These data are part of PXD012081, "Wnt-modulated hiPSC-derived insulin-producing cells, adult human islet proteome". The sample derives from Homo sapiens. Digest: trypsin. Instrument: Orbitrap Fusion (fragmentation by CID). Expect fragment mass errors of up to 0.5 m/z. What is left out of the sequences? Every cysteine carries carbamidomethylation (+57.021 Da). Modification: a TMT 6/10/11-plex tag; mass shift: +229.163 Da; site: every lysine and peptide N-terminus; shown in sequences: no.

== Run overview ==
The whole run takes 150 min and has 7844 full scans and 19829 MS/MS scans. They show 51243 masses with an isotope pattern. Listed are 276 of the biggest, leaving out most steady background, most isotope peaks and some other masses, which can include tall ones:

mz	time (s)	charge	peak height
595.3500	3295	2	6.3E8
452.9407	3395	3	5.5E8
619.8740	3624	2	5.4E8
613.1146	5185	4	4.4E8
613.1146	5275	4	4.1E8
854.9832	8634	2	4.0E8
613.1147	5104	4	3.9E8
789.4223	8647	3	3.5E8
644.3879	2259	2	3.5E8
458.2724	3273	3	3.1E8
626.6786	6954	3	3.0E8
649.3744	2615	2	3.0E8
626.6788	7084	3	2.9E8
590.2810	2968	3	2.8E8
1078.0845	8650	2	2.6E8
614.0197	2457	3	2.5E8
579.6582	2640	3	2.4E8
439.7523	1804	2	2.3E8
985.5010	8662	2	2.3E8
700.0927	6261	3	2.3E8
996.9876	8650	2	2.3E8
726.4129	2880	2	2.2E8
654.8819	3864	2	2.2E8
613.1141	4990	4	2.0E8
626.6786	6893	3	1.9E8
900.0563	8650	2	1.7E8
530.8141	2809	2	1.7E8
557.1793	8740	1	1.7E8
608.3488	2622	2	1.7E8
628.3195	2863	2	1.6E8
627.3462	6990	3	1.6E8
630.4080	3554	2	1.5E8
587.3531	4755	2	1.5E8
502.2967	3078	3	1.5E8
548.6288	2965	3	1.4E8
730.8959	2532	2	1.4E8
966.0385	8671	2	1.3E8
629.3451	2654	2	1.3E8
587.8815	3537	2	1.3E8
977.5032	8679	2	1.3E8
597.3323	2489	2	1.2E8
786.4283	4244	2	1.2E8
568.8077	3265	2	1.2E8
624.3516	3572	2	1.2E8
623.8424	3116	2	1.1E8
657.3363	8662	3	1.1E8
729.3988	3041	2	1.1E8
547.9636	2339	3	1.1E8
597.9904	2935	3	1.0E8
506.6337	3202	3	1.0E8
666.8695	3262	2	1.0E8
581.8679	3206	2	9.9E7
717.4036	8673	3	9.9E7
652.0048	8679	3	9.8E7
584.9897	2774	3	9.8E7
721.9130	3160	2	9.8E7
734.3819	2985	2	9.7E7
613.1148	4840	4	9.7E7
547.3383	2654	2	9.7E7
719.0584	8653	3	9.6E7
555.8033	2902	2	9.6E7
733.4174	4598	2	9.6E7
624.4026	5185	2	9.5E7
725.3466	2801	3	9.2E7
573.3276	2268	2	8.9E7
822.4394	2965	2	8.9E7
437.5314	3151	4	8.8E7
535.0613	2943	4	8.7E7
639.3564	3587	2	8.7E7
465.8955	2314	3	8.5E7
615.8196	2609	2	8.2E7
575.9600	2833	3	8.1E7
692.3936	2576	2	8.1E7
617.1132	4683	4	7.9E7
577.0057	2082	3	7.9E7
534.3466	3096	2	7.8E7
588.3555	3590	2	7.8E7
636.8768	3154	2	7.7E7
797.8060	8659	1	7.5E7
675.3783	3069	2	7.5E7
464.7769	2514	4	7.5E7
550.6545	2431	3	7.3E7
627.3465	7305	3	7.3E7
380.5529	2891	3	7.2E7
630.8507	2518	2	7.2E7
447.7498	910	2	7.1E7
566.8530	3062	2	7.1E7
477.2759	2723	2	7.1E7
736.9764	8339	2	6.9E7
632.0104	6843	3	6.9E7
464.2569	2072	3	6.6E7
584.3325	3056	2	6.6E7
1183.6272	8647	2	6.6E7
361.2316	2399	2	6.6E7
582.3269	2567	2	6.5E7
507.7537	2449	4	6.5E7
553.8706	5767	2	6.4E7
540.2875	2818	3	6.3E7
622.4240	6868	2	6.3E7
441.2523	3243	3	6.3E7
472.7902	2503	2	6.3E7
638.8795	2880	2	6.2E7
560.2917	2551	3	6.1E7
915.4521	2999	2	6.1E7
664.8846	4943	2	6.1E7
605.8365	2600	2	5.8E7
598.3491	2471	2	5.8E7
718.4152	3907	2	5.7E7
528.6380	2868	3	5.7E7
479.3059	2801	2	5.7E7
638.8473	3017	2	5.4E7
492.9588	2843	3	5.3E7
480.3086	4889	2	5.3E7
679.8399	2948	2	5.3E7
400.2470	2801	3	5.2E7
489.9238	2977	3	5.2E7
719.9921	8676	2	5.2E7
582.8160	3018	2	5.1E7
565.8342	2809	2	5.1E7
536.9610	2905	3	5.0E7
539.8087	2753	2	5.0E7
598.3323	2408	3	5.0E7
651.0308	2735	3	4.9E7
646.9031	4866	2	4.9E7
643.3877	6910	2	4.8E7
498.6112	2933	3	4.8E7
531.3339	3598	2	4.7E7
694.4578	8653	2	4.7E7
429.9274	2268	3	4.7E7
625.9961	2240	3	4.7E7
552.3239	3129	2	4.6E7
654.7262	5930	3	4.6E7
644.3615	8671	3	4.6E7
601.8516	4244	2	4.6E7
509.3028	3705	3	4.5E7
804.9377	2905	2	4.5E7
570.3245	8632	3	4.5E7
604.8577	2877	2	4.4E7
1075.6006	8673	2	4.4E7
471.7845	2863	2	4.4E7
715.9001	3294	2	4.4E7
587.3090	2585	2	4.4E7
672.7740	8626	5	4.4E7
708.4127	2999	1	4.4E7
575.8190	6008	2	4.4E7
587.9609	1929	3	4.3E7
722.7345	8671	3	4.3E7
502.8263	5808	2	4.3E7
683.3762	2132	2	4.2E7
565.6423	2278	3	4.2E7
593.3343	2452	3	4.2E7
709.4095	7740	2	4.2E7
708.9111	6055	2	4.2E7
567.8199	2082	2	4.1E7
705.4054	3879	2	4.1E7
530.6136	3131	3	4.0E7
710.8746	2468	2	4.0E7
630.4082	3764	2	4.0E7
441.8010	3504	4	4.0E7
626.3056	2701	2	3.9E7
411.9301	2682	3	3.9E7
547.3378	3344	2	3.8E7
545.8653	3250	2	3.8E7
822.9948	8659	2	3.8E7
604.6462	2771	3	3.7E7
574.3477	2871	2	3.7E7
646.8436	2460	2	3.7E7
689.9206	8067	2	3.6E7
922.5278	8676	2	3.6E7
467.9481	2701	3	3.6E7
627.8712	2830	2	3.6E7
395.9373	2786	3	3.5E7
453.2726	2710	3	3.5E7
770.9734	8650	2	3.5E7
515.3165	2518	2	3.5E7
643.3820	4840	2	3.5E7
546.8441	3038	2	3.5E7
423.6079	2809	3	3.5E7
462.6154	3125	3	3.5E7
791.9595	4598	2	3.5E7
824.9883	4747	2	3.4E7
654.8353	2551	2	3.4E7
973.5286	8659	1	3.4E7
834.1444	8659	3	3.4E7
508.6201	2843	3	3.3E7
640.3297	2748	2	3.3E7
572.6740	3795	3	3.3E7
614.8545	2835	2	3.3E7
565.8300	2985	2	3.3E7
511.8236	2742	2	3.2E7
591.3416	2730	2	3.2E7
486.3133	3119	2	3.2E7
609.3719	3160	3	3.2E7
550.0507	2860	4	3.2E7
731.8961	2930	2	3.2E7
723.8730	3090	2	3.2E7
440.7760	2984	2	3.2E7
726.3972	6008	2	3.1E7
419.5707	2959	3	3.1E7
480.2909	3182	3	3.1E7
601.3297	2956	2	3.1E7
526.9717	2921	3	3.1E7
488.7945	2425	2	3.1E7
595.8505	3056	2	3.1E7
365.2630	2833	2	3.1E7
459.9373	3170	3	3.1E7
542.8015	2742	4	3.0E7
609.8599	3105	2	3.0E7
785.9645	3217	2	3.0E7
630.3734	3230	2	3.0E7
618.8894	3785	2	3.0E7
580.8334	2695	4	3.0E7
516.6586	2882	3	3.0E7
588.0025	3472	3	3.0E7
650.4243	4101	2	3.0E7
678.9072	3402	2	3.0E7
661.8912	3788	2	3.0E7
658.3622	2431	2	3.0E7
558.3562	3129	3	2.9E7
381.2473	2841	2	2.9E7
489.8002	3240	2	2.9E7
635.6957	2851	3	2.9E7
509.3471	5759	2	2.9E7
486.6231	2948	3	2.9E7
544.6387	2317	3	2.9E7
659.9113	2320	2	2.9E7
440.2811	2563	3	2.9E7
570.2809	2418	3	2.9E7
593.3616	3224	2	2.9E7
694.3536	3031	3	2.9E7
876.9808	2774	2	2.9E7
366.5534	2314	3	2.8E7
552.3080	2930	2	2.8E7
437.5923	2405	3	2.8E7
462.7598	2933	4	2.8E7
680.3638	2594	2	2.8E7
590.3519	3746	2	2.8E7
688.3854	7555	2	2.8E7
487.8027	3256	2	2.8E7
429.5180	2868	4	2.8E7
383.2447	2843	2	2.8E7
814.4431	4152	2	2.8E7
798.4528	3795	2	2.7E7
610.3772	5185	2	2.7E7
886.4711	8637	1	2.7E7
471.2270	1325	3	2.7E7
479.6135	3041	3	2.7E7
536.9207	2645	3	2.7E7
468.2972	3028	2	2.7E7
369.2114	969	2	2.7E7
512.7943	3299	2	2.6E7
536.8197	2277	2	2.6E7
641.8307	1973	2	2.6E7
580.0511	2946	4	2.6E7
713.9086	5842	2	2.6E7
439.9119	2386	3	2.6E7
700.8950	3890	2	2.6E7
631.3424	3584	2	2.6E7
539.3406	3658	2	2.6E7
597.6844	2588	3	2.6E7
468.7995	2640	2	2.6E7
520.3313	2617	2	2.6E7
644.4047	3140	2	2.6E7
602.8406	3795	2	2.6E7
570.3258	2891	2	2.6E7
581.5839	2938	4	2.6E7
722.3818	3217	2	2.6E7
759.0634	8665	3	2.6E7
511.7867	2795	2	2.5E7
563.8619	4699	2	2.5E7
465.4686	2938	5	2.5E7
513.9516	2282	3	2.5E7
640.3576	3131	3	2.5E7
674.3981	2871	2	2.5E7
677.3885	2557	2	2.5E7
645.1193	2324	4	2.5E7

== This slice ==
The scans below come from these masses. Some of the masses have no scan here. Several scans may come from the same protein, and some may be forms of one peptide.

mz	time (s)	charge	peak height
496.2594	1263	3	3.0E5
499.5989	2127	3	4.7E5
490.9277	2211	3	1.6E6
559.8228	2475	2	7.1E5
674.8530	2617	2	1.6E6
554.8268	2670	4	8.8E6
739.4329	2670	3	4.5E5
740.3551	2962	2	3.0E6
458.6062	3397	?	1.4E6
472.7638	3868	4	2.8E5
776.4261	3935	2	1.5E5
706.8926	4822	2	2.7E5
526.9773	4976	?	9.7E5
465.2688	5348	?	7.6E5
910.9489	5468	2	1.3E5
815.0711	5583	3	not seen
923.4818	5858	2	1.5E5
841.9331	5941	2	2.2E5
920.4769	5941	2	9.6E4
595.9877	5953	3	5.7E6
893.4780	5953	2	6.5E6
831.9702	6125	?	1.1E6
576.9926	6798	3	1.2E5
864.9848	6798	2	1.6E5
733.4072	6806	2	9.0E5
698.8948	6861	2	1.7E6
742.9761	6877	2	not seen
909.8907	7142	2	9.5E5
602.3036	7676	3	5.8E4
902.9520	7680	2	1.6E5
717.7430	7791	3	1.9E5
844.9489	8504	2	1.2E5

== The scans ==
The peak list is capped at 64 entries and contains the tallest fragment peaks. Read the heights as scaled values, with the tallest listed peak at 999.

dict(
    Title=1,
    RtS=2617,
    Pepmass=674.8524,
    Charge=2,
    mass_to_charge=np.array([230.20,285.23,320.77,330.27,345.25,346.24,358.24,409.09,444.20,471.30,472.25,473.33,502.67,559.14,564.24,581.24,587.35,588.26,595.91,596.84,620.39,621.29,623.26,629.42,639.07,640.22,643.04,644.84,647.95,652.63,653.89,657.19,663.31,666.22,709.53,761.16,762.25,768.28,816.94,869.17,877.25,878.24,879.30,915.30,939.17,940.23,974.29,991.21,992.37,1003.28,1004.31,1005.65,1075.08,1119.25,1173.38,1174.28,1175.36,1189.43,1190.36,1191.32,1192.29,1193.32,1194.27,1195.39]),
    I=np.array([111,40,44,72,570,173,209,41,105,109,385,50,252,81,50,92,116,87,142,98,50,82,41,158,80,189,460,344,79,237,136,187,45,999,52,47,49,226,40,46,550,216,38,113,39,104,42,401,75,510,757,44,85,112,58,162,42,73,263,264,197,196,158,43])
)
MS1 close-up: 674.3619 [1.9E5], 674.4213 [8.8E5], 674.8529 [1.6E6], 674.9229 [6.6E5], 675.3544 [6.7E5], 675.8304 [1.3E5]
What it could be: {"QNPAQFCVR": 0.99}
Source protein: Reticulophagy regulator 2 (RETREG2, Q8NC44)
Fragment assignments:
ion	m/z
a1+	330.27
b1+	358.24
a2+	444.20
b2+	472.25
b2+ isotope	473.33
y4-NH3+	564.24
y4+	581.24
b4-NH3+	623.26
b4+	640.22
y6-H2O+	762.25
b5+	768.28
y7+	877.25
y7+ isotope	878.24
b6+	915.30
y8-NH3+	974.29
y8+	991.21
y8+ isotope	992.37
b8+	1174.28
b8+ isotope	1175.36

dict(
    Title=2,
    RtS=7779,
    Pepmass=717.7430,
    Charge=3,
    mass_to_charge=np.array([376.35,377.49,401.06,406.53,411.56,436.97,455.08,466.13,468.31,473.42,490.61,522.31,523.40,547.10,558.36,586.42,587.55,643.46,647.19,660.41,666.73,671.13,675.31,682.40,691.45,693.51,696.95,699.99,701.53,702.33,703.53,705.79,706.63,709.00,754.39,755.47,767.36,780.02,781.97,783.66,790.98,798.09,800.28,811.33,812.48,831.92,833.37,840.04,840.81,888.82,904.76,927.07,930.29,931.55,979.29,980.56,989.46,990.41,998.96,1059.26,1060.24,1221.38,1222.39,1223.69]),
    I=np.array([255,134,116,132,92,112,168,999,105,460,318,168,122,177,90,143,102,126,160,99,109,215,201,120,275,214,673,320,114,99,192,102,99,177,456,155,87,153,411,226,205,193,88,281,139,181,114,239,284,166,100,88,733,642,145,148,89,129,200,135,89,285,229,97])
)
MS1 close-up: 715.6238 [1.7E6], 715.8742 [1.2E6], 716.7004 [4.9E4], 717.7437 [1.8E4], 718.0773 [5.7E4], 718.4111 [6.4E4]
What it could be: {"EAAGPVGPALEPPTLPLHR": 0.99}
Source protein: Phosphatidylinositol 3-kinase regulatory subunit beta (PIK3R2, O00459)
Fragment assignments:
ion	m/z
b9++	490.61
y4+	522.31
y12++	671.13
b6+	754.39
b6+ isotope	755.47
b7+	811.33
b7+ isotope	812.48
y7+	833.37
y8+	930.29
b9+	979.29
y9+	1059.26
y9+ isotope	1060.24
b11+	1221.38
b11+ isotope	1222.39

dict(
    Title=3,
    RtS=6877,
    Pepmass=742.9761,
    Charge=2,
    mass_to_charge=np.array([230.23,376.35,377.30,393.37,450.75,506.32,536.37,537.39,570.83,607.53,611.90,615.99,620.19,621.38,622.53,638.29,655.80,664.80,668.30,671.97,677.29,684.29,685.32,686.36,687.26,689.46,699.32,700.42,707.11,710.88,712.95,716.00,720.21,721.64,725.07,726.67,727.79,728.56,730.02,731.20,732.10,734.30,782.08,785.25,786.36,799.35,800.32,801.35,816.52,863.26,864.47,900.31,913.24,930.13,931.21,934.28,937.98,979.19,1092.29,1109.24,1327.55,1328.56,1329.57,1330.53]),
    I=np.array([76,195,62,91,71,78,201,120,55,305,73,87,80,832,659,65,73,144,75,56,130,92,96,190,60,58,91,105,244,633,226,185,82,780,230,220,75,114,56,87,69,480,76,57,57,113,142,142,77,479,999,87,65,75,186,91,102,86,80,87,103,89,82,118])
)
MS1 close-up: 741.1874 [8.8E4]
What it could be: {"KPDNVPK": 0.85}
Source protein: E3 ubiquitin-protein ligase BRE1A (RNF20, Q5VTR2)
Fragment assignments:
ion	m/z
y1+	376.35
y1+ isotope	377.30
y4-H2O+	668.30
b2+	684.29
y4+	686.36
y4+ isotope	687.26
prec-H2O++	734.30
b3+	799.35
y5+	801.35
b4+	913.24

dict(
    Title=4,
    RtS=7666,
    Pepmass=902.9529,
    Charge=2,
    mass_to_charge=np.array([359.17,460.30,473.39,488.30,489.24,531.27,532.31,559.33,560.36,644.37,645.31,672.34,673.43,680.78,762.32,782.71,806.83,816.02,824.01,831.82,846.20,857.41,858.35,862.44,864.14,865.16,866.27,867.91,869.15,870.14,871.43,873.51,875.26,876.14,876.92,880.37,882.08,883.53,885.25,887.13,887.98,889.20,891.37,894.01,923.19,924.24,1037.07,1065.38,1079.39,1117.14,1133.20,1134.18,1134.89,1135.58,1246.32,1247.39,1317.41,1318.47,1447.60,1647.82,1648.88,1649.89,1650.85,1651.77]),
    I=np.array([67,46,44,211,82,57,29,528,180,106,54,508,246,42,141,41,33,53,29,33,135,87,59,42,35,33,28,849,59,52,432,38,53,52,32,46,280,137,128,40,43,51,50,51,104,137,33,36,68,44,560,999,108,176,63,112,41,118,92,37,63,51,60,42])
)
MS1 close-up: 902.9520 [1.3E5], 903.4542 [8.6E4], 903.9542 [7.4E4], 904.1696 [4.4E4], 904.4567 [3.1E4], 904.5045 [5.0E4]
What it could be: {"EEAIPLPCMCVTR": 0.90}
Source protein: F-box only protein 30 (FBXO30, Q8TB52)
Fragment assignments:
ion	m/z
b1+	359.17
a2+	460.30
b2+	488.30
b2+ isotope	489.24
a3+	531.27
b3+	559.33
b3+ isotope	560.36
a4+	644.37
b4+	672.34
b4+ isotope	673.43
prec-H2O++	894.01
y7+	923.19
y9+	1133.20
y11+	1317.41

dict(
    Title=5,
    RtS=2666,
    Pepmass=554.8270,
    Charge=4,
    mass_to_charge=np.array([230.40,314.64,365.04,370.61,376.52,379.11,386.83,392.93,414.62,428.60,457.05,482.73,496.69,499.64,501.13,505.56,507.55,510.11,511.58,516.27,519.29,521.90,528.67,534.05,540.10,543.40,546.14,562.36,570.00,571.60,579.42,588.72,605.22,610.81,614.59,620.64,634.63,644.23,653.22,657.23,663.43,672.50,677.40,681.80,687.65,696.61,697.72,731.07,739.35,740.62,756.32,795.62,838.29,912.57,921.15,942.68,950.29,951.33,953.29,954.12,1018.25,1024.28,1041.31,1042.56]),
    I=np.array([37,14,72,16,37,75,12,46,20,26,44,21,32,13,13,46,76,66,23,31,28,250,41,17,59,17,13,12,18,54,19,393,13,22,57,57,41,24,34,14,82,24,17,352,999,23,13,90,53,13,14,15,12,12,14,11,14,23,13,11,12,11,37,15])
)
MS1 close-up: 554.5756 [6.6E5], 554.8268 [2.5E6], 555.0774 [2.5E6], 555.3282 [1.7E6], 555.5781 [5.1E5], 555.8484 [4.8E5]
What it could be: {"RIQEVGEPSKEEK": 0.99}
Source protein: Translocation protein SEC62 (SEC62, Q99442)
Fragment assignments:
ion	m/z
y1+	376.52
b4++	379.11
b5++	428.60
b6++	457.05
y4++	496.69
y2+	505.56
y5++	540.10
y6++	588.72
y3+	634.63
y7++	653.22
y8++	681.80
y9++	731.07

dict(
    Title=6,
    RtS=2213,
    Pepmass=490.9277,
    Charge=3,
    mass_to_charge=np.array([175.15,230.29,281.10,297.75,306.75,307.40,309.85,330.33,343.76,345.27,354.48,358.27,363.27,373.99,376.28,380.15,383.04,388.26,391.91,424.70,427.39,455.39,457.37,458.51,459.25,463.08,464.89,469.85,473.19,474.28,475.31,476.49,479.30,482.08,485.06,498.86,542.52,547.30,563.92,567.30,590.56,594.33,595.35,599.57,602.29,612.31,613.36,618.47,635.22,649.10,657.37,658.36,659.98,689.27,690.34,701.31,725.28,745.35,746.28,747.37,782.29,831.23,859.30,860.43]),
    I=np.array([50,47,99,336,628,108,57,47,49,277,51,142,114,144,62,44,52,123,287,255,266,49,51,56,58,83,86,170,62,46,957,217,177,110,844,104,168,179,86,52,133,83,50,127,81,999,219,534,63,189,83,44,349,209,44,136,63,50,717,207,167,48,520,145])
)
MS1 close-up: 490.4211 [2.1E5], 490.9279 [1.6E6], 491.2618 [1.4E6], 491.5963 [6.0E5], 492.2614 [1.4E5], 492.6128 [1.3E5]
What it could be: {"DMAAAGLHSNVR": 0.99}
Source protein: Anaphase-promoting complex subunit 7 (ANAPC7, Q9UJX3)
Fragment assignments:
ion	m/z
y1+	175.15
y5++	306.75
b1+	345.27
y6++	363.27
b6++	373.99
y3+	388.26
y7++	391.91
y8++	427.39
y4-H2O+	457.37
y9++	463.08
y4+	475.31
y4+ isotope	476.49
prec-H2O+++	485.06
b9++	542.52
b3+	547.30
y11++	563.92
y5-H2O+	594.33
b10++	599.57
y5+	612.31
y5+ isotope	613.36
b4+	618.47
b11++	649.10
b5+	689.27
b5+ isotope	690.34
y6+	725.28
b6+	746.28
b6+ isotope	747.37
y7+	782.29
b7+	859.30
b7+ isotope	860.43

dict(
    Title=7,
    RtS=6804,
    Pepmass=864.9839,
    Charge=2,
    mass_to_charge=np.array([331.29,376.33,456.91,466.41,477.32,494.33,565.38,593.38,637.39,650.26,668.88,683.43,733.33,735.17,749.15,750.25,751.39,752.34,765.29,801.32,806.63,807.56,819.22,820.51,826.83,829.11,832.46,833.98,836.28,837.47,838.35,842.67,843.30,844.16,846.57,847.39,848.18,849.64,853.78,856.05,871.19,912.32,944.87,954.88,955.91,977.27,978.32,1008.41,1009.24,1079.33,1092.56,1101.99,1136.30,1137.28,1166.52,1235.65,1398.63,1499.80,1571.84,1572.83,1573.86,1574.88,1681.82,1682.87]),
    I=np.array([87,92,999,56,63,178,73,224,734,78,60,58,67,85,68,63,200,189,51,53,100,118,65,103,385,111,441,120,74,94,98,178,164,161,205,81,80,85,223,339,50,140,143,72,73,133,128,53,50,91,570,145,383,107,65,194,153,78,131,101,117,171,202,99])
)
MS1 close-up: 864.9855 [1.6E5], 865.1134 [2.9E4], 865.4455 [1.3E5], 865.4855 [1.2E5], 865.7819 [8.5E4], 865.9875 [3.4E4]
What it could be: {"TYVGTLLDCTK": 0.99}
Source protein: Zinc finger protein 608 (ZNF608, Q9ULD9)
Fragment assignments:
ion	m/z
b1+	331.29
y1+	376.33
a2+	466.41
y2+	477.32
b2+	494.33
a3+	565.38
b3+	593.38
y3+	637.39
b4+	650.26
b5-H2O+	733.33
b5+	751.39
b6-H2O+	846.57
b6-H2O+ isotope	847.39
prec-H2O++	856.05
y7+	1079.33
b8+	1092.56
y8+	1136.30
y8+ isotope	1137.28
y9+	1235.65
y10+	1398.63

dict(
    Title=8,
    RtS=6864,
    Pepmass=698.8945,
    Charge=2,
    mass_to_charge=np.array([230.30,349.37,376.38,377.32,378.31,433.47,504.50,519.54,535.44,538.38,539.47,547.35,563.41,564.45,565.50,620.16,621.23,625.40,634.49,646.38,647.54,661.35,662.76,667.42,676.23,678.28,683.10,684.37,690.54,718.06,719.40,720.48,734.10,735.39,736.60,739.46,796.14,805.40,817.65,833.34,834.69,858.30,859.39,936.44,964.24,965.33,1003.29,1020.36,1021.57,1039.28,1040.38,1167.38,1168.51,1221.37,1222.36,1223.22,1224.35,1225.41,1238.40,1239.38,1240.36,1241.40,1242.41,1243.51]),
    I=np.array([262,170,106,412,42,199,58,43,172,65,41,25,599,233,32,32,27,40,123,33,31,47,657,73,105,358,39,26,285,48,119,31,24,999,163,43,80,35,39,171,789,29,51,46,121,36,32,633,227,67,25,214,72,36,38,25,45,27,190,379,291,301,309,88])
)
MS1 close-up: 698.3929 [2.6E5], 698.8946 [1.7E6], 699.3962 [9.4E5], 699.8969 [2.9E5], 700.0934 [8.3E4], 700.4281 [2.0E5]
What it could be: {"FWVGNMGK": 0.99}
Source protein: Peroxisomal acyl-coenzyme A oxidase 3 (ACOX3, O15254)
Fragment assignments:
ion	m/z
a1+	349.37
y1+	376.38
b1+	377.32
b1+ isotope	378.31
y2+	433.47
a2+	535.44
y3-NH3+	547.35
b2+	563.41
a3+	634.49
y4-NH3+	661.35
y4+	678.28
b4+	719.40
b4+ isotope	720.48
y5+	735.39
b5+	833.34
y6+	834.69
y7+	1020.36

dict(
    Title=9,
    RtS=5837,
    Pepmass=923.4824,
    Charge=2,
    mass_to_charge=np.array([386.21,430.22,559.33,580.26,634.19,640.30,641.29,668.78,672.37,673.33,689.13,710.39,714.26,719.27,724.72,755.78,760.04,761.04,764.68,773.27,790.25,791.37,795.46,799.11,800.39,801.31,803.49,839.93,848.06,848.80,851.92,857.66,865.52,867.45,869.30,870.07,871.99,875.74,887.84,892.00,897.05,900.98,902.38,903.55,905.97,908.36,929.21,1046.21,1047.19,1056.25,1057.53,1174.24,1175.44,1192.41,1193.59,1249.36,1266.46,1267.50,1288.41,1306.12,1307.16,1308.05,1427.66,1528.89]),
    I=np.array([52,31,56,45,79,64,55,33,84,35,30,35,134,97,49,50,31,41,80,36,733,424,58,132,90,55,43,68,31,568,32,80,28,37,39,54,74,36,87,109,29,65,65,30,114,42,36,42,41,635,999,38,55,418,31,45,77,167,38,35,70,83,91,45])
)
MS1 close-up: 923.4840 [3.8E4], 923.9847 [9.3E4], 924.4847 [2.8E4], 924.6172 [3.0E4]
What it could be: {"VTELQQQPLCTSVN": 0.65}
Source protein: Leucine-rich repeat-containing protein 59 (LRRC59, Q96AG4), if the peptide is right
Fragment assignments:
ion	m/z
b2+	430.22
b3+	559.33
y5+	580.26
b4+	672.37
b4+ isotope	673.33
y7-NH3+	773.27
y7+	790.25
y7+ isotope	791.37
b5+	800.39
b5+ isotope	801.31
b7+	1056.25
b9+	1266.46

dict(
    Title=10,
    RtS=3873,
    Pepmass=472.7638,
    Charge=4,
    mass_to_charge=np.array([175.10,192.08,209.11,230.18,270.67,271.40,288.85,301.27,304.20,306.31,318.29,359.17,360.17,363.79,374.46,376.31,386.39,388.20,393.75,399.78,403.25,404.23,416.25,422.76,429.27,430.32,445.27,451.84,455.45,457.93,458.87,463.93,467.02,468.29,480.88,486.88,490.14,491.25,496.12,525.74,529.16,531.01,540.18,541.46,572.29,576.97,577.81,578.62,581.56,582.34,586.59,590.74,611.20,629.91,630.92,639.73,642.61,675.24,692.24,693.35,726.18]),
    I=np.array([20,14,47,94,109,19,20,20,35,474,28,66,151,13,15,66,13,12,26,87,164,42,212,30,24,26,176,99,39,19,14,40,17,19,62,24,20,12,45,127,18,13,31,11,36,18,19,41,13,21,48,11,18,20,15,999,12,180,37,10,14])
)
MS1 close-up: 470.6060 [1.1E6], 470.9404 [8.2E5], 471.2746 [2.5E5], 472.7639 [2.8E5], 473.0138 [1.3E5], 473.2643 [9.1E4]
What it could be: {"EAFDKLDAHVER": 0.99}
Source protein: Peroxisomal ATPase PEX1 (PEX1, O43933)
Fragment assignments:
ion	m/z
y1+	175.10
y4++	270.67
y2+	304.20
y5++	306.31
b1+	359.17
y8+++	399.78
y3+	403.25
y3+ isotope	404.23
b2+	430.32
b5++	525.74
y4+	540.18
b7++	639.73
b8++	675.24
b4+	692.24
b4+ isotope	693.35

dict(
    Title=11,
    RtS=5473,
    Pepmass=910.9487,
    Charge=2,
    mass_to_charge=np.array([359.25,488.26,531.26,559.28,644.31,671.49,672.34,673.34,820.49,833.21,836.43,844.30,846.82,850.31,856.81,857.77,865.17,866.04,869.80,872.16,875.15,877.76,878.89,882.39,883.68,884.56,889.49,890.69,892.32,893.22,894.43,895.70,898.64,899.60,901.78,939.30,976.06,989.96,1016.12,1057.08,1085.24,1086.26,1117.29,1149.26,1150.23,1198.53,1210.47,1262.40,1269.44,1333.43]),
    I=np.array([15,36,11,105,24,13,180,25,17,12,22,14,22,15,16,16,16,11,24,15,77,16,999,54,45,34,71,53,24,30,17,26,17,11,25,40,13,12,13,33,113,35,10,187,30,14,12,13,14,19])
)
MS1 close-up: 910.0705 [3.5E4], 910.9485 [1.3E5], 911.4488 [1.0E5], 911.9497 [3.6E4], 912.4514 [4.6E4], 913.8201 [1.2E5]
Relative to scan 4, the neutral mass is about 15.99 Da heavier. The peaks in common include scan 4's b2+, b3+ and b4+. Moved by the same mass: scan 4's y7+ to 939.30.
What it could be: {"EEAIPLPCM(ox)CVTR": 0.90}
Source protein: F-box only protein 30 (FBXO30, Q8TB52)
Fragment assignments:
ion	m/z
b2+	488.26
b3+	559.28
a4+	644.31
b4+	672.34
b4+ isotope	673.34
b6+	882.39
y7+	939.30

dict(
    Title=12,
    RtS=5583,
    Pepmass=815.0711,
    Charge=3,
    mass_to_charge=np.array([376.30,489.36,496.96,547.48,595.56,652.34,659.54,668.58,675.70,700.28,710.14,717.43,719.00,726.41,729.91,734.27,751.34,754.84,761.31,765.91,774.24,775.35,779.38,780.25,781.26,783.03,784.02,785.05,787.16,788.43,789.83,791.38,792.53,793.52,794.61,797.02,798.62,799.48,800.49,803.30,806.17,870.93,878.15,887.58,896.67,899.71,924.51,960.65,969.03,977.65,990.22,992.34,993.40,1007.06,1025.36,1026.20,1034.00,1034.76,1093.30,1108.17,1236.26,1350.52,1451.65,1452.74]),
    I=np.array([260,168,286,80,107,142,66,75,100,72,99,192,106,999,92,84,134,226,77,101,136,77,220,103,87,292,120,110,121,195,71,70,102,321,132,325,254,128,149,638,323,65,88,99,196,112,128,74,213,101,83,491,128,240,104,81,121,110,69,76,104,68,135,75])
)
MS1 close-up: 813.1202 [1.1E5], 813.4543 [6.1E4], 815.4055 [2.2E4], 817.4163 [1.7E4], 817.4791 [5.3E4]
What it could be: {"ACTGDSWTQNTPNEYIK": 0.99}
Source protein: Microtubule cross-linking factor 2 (MTCL2, O94964)
Fragment assignments:
ion	m/z
y1+	376.30
y2+	489.36
y6++	496.96
y7++	547.48
y3+	652.34
y9-H2O++	659.54
y9++	668.58
b10++	675.70
b11-H2O++	717.43
y10++	719.00
b11++	726.41
b5+	734.27
b12-H2O++	765.91
b14-H2O++	887.58
b14++	896.67
b15-H2O++	969.03
y6+ or y15++	992.34
b10+	1350.52
b11+	1451.65
b11+ isotope	1452.74

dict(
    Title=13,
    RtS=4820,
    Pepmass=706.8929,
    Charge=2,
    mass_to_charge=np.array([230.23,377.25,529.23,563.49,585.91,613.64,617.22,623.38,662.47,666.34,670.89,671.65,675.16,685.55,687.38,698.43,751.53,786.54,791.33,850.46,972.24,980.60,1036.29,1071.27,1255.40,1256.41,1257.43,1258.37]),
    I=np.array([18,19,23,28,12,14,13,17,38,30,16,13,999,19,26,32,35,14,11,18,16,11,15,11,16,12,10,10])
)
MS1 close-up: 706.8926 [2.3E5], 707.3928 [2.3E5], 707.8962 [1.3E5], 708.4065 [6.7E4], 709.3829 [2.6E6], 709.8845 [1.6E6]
What it could be: {"FWVGNM(ox)GK": 0.90}
Source protein: Peroxisomal acyl-coenzyme A oxidase 3 (ACOX3, O15254)
Fragment assignments:
ion	m/z
b3+	662.47
y5+	751.53

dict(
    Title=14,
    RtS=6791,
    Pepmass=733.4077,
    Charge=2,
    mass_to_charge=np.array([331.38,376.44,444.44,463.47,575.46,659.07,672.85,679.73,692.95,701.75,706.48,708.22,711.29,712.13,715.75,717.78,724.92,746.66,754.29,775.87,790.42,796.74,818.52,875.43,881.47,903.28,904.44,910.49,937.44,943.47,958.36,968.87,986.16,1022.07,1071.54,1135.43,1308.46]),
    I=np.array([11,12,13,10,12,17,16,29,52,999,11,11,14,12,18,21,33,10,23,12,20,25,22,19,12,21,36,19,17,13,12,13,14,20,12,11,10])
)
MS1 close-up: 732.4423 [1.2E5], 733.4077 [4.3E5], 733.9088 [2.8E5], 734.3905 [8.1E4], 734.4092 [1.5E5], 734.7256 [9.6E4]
What it could be: {"TLMNTIM(ox)QLR": 0.90}
Source protein: SWI/SNF-related matrix-associated actin-dependent regulator of chromatin subfamily A member 4 (SMARCA4, P51532) (or a close relative)
Fragment assignments:
ion	m/z
b5+	790.42
b6+	903.28

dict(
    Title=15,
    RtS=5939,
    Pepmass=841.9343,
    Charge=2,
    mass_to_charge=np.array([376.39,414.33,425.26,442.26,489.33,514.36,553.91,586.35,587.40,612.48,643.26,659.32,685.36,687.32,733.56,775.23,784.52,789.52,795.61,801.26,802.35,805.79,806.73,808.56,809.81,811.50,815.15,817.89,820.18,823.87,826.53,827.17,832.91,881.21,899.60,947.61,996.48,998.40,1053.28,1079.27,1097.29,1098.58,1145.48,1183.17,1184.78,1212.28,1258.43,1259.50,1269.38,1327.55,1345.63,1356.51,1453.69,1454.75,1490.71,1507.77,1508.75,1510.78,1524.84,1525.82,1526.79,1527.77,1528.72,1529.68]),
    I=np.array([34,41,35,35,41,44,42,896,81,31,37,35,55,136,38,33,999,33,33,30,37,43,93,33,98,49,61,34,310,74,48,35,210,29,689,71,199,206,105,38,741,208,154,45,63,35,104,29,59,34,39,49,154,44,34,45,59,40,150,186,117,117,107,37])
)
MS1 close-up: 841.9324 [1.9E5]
What it could be: {"PSGDTPDVFISYR": 0.99}
Source protein: NAD(+) hydrolase SARM1 (SARM1, Q6SZW1)
Fragment assignments:
ion	m/z
b2+	414.33
y3+	425.26
b4+	586.35
b4+ isotope	587.40
a5+	659.32
y5+	685.36
b5+	687.32
y6+	784.52
prec-H2O++	832.91
y7+	899.60
y8+	996.48
b8+	998.40
y9+	1097.29
b9+	1145.48
b10+	1258.43
b10+ isotope	1259.50
b11-H2O+	1327.55
b11+	1345.63
y12+	1356.51
b12-H2O+	1490.71
b12+	1508.75

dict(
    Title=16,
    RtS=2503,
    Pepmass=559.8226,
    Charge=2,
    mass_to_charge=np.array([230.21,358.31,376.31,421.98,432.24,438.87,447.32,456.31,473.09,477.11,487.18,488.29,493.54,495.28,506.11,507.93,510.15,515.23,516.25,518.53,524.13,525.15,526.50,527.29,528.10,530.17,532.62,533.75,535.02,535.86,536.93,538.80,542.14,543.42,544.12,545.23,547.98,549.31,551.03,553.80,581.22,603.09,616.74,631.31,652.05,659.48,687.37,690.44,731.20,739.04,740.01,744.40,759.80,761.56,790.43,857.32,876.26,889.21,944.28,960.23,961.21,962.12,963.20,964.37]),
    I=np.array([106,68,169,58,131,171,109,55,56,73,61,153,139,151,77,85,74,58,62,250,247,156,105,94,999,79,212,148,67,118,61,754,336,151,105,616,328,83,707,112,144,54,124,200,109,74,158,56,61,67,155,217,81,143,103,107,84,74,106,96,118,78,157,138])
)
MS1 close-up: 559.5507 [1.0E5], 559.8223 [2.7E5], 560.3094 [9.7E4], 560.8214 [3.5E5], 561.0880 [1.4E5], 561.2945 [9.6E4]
What it could be: {"SANELLSR": 0.90}
Source protein: Rootletin (CROCC, Q5TZA2)
Fragment assignments:
ion	m/z
y3-NH3+	358.31
y4+	488.29
prec-H2O++	551.03
b4+	631.31
y6+	731.20
b5+	744.40
b6+	857.32

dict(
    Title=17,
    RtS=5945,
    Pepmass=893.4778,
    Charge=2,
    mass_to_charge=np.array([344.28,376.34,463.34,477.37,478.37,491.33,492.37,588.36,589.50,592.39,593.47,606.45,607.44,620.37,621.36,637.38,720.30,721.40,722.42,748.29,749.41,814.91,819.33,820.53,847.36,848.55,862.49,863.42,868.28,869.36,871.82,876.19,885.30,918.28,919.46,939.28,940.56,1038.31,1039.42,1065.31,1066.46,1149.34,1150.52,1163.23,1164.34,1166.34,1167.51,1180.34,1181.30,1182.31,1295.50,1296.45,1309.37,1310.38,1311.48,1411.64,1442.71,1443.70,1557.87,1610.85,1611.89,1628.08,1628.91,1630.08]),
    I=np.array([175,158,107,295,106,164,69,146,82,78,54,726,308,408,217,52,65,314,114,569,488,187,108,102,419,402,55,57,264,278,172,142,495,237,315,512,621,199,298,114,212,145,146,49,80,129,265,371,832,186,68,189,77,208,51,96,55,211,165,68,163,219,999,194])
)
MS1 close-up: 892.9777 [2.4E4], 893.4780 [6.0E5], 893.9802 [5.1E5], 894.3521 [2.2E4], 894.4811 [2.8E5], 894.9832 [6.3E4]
What it could be: {"NFEQVAFDETK": 0.99}
Source protein: Protein disulfide-isomerase A2 (PDIA2, Q13087)
Fragment assignments:
ion	m/z
b1+	344.28
y1+	376.34
a2+	463.34
y2+	477.37
y2+ isotope	478.37
b2+	491.33
b2+ isotope	492.37
y3-H2O+	588.36
a3+	592.39
y3+	606.45
y3+ isotope	607.44
b3+	620.37
b3+ isotope	621.36
a4+	720.30
y4+	721.40
y4+ isotope	722.42
b4+	748.29
a5+	819.33
b5+	847.36
y5+	868.28
prec-NH3++	885.30
b6+	918.28
y6+	939.28
y7+	1038.31
b7+	1065.31
b8-NH3+	1163.23
y8+	1166.34
b8+	1180.34
y9+	1295.50
b9+	1309.37
y10+	1442.71

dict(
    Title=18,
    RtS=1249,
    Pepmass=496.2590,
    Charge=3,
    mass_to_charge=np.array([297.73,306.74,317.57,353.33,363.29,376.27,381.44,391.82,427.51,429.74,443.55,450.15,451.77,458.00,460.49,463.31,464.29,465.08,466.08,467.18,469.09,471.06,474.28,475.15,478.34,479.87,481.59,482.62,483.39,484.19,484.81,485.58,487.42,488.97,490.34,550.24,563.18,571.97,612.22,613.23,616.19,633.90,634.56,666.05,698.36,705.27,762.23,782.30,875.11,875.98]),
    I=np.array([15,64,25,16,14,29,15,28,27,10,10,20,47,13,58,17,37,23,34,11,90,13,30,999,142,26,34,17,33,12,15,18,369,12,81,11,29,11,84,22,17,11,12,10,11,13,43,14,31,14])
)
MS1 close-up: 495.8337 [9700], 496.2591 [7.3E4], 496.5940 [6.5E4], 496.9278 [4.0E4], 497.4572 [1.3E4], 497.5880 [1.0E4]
Compared with scan 6, this peptide measures about 15.99 Da heavier. Recurring here: scan 6's y4+, y5+, y5++ and y7++. Shifted by that mass: that scan's b3+ to 563.18, b6+ to 762.23.
What it could be: {"DM(ox)AAAGLHSNVR": 0.99}
Source protein: Anaphase-promoting complex subunit 7 (ANAPC7, Q9UJX3)
Fragment assignments:
ion	m/z
y5++	306.74
y7++	391.82
y4+	475.15
prec-H2O+++	490.34
b3+	563.18
y5+	612.22
y5+ isotope	613.23
b6+	762.23

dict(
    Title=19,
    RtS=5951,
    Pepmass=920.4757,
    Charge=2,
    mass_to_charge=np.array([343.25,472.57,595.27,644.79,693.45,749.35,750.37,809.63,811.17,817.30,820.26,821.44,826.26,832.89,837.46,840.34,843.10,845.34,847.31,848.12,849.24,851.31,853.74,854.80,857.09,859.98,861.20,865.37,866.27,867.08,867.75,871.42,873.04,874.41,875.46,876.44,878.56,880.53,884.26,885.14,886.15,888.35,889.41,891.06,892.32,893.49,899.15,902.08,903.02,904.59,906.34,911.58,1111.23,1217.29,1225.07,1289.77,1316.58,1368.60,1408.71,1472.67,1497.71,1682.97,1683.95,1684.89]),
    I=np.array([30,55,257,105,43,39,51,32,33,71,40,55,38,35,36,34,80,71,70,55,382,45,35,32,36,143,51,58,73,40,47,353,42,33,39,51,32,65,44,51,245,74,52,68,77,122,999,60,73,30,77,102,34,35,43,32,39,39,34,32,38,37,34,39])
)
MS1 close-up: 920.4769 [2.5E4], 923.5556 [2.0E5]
What it could be: {"LEQENCTLVTTFR": 0.90}
Source protein: WD repeat and FYVE domain-containing protein 2 (WDFY2, Q96P53)
Fragment assignments:
ion	m/z
b1+	343.25
y12++	749.35
y7+	837.46
prec-H2O++	911.58
b9+	1316.58
y11+	1368.60
y12+	1497.71

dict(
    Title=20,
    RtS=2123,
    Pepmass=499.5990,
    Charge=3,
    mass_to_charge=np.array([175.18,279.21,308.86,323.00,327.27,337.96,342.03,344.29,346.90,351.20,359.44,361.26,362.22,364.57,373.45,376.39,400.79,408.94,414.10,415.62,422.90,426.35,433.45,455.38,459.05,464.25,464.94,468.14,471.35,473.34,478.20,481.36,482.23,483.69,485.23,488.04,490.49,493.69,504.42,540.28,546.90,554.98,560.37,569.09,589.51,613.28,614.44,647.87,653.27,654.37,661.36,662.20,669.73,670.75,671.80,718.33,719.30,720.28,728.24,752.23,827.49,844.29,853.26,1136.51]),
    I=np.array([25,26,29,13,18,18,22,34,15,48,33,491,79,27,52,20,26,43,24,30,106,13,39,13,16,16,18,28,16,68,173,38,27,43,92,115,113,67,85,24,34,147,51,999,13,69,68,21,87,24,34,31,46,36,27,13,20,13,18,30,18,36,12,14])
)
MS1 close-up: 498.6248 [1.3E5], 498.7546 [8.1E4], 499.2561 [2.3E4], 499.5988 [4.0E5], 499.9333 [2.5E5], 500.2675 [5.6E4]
What it could be: {"RGNSTVYEWR": 0.99}
Source protein: CDK5 regulatory subunit-associated protein 3 (CDK5RAP3, Q96JB5)
Fragment assignments:
ion	m/z
y1+	175.18
b3++	279.21
y2+	361.26
y2+ isotope	362.22
b5++	373.45
b6++	422.90
y3+	490.49
b7++	504.42
b3-NH3+	540.28
b8++	569.09
y4+	653.27
y4+ isotope	654.37

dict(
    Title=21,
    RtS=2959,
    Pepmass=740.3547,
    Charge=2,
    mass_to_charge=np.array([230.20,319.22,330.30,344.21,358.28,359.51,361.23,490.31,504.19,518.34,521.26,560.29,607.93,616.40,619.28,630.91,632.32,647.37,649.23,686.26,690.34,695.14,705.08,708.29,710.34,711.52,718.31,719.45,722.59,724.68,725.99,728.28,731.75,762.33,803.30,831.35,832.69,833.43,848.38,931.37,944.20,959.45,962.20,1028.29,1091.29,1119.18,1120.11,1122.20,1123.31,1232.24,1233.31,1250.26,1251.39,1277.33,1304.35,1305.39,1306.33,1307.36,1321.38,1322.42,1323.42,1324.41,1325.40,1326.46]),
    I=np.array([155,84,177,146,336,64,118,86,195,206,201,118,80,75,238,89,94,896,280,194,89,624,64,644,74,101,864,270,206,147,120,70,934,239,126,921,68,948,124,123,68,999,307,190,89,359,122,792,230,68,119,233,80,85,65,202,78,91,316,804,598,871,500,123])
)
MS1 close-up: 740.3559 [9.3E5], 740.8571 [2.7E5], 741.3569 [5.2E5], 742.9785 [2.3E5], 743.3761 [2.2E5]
What it could be: {"QCEALQCWR": 0.99}
Source protein: Neurogenic locus notch homolog protein 3 (NOTCH3, Q9UM47)
Fragment assignments:
ion	m/z
a1+	330.30
y2-NH3+	344.21
b1+	358.28
y2+	361.23
a2+	490.31
y3-NH3+	504.19
b2+	518.34
y3+	521.26
a3+	619.28
y4-NH3+	632.32
b3+	647.37
y4+	649.23
a4+	690.34
b4+	718.31
b4+ isotope	719.45
prec-H2O++	731.75
y5+	762.33
b5+	831.35
y6+	833.43
b6+	959.45
y7+	962.20
y8+	1122.20
y8+ isotope	1123.31
b8+	1305.39
b8+ isotope	1306.33

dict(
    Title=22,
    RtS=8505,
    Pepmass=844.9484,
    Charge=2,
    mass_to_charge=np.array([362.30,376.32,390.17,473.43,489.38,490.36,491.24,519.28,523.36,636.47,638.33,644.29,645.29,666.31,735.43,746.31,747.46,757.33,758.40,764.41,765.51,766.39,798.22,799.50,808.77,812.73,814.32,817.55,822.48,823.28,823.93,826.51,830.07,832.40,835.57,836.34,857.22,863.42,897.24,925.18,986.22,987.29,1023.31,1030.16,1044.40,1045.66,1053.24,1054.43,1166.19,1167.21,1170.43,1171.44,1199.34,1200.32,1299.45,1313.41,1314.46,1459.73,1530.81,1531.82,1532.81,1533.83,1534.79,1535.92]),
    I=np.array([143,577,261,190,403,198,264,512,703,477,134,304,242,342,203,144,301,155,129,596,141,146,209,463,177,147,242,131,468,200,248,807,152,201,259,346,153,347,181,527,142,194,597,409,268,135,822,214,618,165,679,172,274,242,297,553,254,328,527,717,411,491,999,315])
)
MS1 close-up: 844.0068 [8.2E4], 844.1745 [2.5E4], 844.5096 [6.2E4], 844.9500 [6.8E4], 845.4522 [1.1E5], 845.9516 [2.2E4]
What it could be: {"CEFCVQLFK": 0.99}
Source protein: PR domain zinc finger protein 2 (PRDM2, Q13029)
Fragment assignments:
ion	m/z
a1+	362.30
y1+	376.32
b1+	390.17
a2+	491.24
b2+	519.28
y2+	523.36
y3+	636.47
a3+	638.33
b3+	666.31
y4+	764.41
y4+ isotope	765.51
a4+	798.22
y5+	863.42
b5+	925.18
y6+	1023.31
b6+	1053.24
b6+ isotope	1054.43
y7+	1170.43
y7+ isotope	1171.44
y8+	1299.45
b8+	1313.41
b8+ isotope	1314.46

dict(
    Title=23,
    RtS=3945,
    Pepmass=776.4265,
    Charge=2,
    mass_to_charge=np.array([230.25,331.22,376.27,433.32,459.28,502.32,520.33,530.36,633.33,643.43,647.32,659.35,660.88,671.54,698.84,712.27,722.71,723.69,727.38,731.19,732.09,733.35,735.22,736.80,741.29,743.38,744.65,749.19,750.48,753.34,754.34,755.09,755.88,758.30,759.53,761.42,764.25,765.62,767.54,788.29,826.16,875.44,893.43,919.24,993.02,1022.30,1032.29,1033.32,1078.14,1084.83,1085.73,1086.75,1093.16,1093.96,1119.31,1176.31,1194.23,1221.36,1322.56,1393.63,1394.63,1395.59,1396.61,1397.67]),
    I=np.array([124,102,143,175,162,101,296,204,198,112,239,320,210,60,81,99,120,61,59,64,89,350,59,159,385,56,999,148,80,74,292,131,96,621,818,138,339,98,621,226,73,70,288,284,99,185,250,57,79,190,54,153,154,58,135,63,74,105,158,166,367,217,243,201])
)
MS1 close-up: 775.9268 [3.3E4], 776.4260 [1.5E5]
What it could be: {"TQAEEMLSGK": 0.99}
Source protein: Phosphatidylinositol 3-kinase regulatory subunit beta (PIK3R2, O00459)
Fragment assignments:
ion	m/z
b1+	331.22
y1+	376.27
y2+	433.32
b2+	459.28
a3+ or y3-H2O+	502.32
y3+	520.33
b3+	530.36
y4+	633.33
b4+	659.35
y5+	764.25
prec-H2O++	767.54
b5+	788.29
y6-H2O+	875.44
y6+	893.43
b6+	919.24
y7+	1022.30
b7+	1032.29
b7+ isotope	1033.32
b8+	1119.31
b9+	1176.31
y9+	1221.36

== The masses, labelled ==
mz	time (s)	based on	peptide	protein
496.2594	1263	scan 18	DM(ox)AAAGLHSNVR	ANAPC7
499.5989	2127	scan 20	RGNSTVYEWR	CDK5RAP3
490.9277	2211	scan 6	DMAAAGLHSNVR	ANAPC7
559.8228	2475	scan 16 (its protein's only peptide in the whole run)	SANELLSR	CROCC (rests on one peptide)
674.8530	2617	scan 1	QNPAQFCVR	RETREG2
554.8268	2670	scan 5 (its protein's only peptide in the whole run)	RIQEVGEPSKEEK	SEC62 (rests on one peptide)
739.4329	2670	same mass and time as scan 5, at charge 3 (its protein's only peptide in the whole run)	RIQEVGEPSKEEK	SEC62 (rests on one peptide)
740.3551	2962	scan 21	QCEALQCWR	NOTCH3
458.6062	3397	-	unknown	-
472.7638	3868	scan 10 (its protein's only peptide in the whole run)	EAFDKLDAHVER	PEX1 (rests on one peptide)
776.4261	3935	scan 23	TQAEEMLSGK	PIK3R2
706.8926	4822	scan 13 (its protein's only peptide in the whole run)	FWVGNM(ox)GK	ACOX3 (rests on one peptide)
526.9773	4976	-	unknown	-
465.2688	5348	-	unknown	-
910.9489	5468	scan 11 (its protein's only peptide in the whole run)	EEAIPLPCM(ox)CVTR	FBXO30 (rests on one peptide)
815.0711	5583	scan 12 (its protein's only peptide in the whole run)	ACTGDSWTQNTPNEYIK	MTCL2 (rests on one peptide)
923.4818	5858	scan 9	VTELQQQPLCTSVN (uncertain)	LRRC59, if the peptide is right
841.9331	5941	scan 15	PSGDTPDVFISYR	SARM1
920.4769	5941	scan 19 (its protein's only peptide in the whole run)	LEQENCTLVTTFR	WDFY2 (rests on one peptide)
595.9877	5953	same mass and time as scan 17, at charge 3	NFEQVAFDETK	PDIA2
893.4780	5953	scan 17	NFEQVAFDETK	PDIA2
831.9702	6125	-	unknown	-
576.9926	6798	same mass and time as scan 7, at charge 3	TYVGTLLDCTK	ZNF608
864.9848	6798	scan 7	TYVGTLLDCTK	ZNF608
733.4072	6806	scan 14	TLMNTIM(ox)QLR	SMARCA4 (or a close relative)
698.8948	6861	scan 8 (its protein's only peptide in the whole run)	FWVGNMGK	ACOX3 (rests on one peptide)
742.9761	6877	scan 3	KPDNVPK	RNF20
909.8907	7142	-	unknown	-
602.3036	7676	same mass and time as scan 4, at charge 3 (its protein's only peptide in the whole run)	EEAIPLPCMCVTR	FBXO30 (rests on one peptide)
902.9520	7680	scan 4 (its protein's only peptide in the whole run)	EEAIPLPCMCVTR	FBXO30 (rests on one peptide)
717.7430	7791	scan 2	EAAGPVGPALEPPTLPLHR	PIK3R2
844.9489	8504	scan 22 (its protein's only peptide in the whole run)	CEFCVQLFK	PRDM2 (rests on one peptide)

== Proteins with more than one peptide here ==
- Scans 2 and 23: 2 peptides of Phosphatidylinositol 3-kinase regulatory subunit beta (PIK3R2, O00459). These scans cover residues 200-218 and 630-639 of its 728 residues.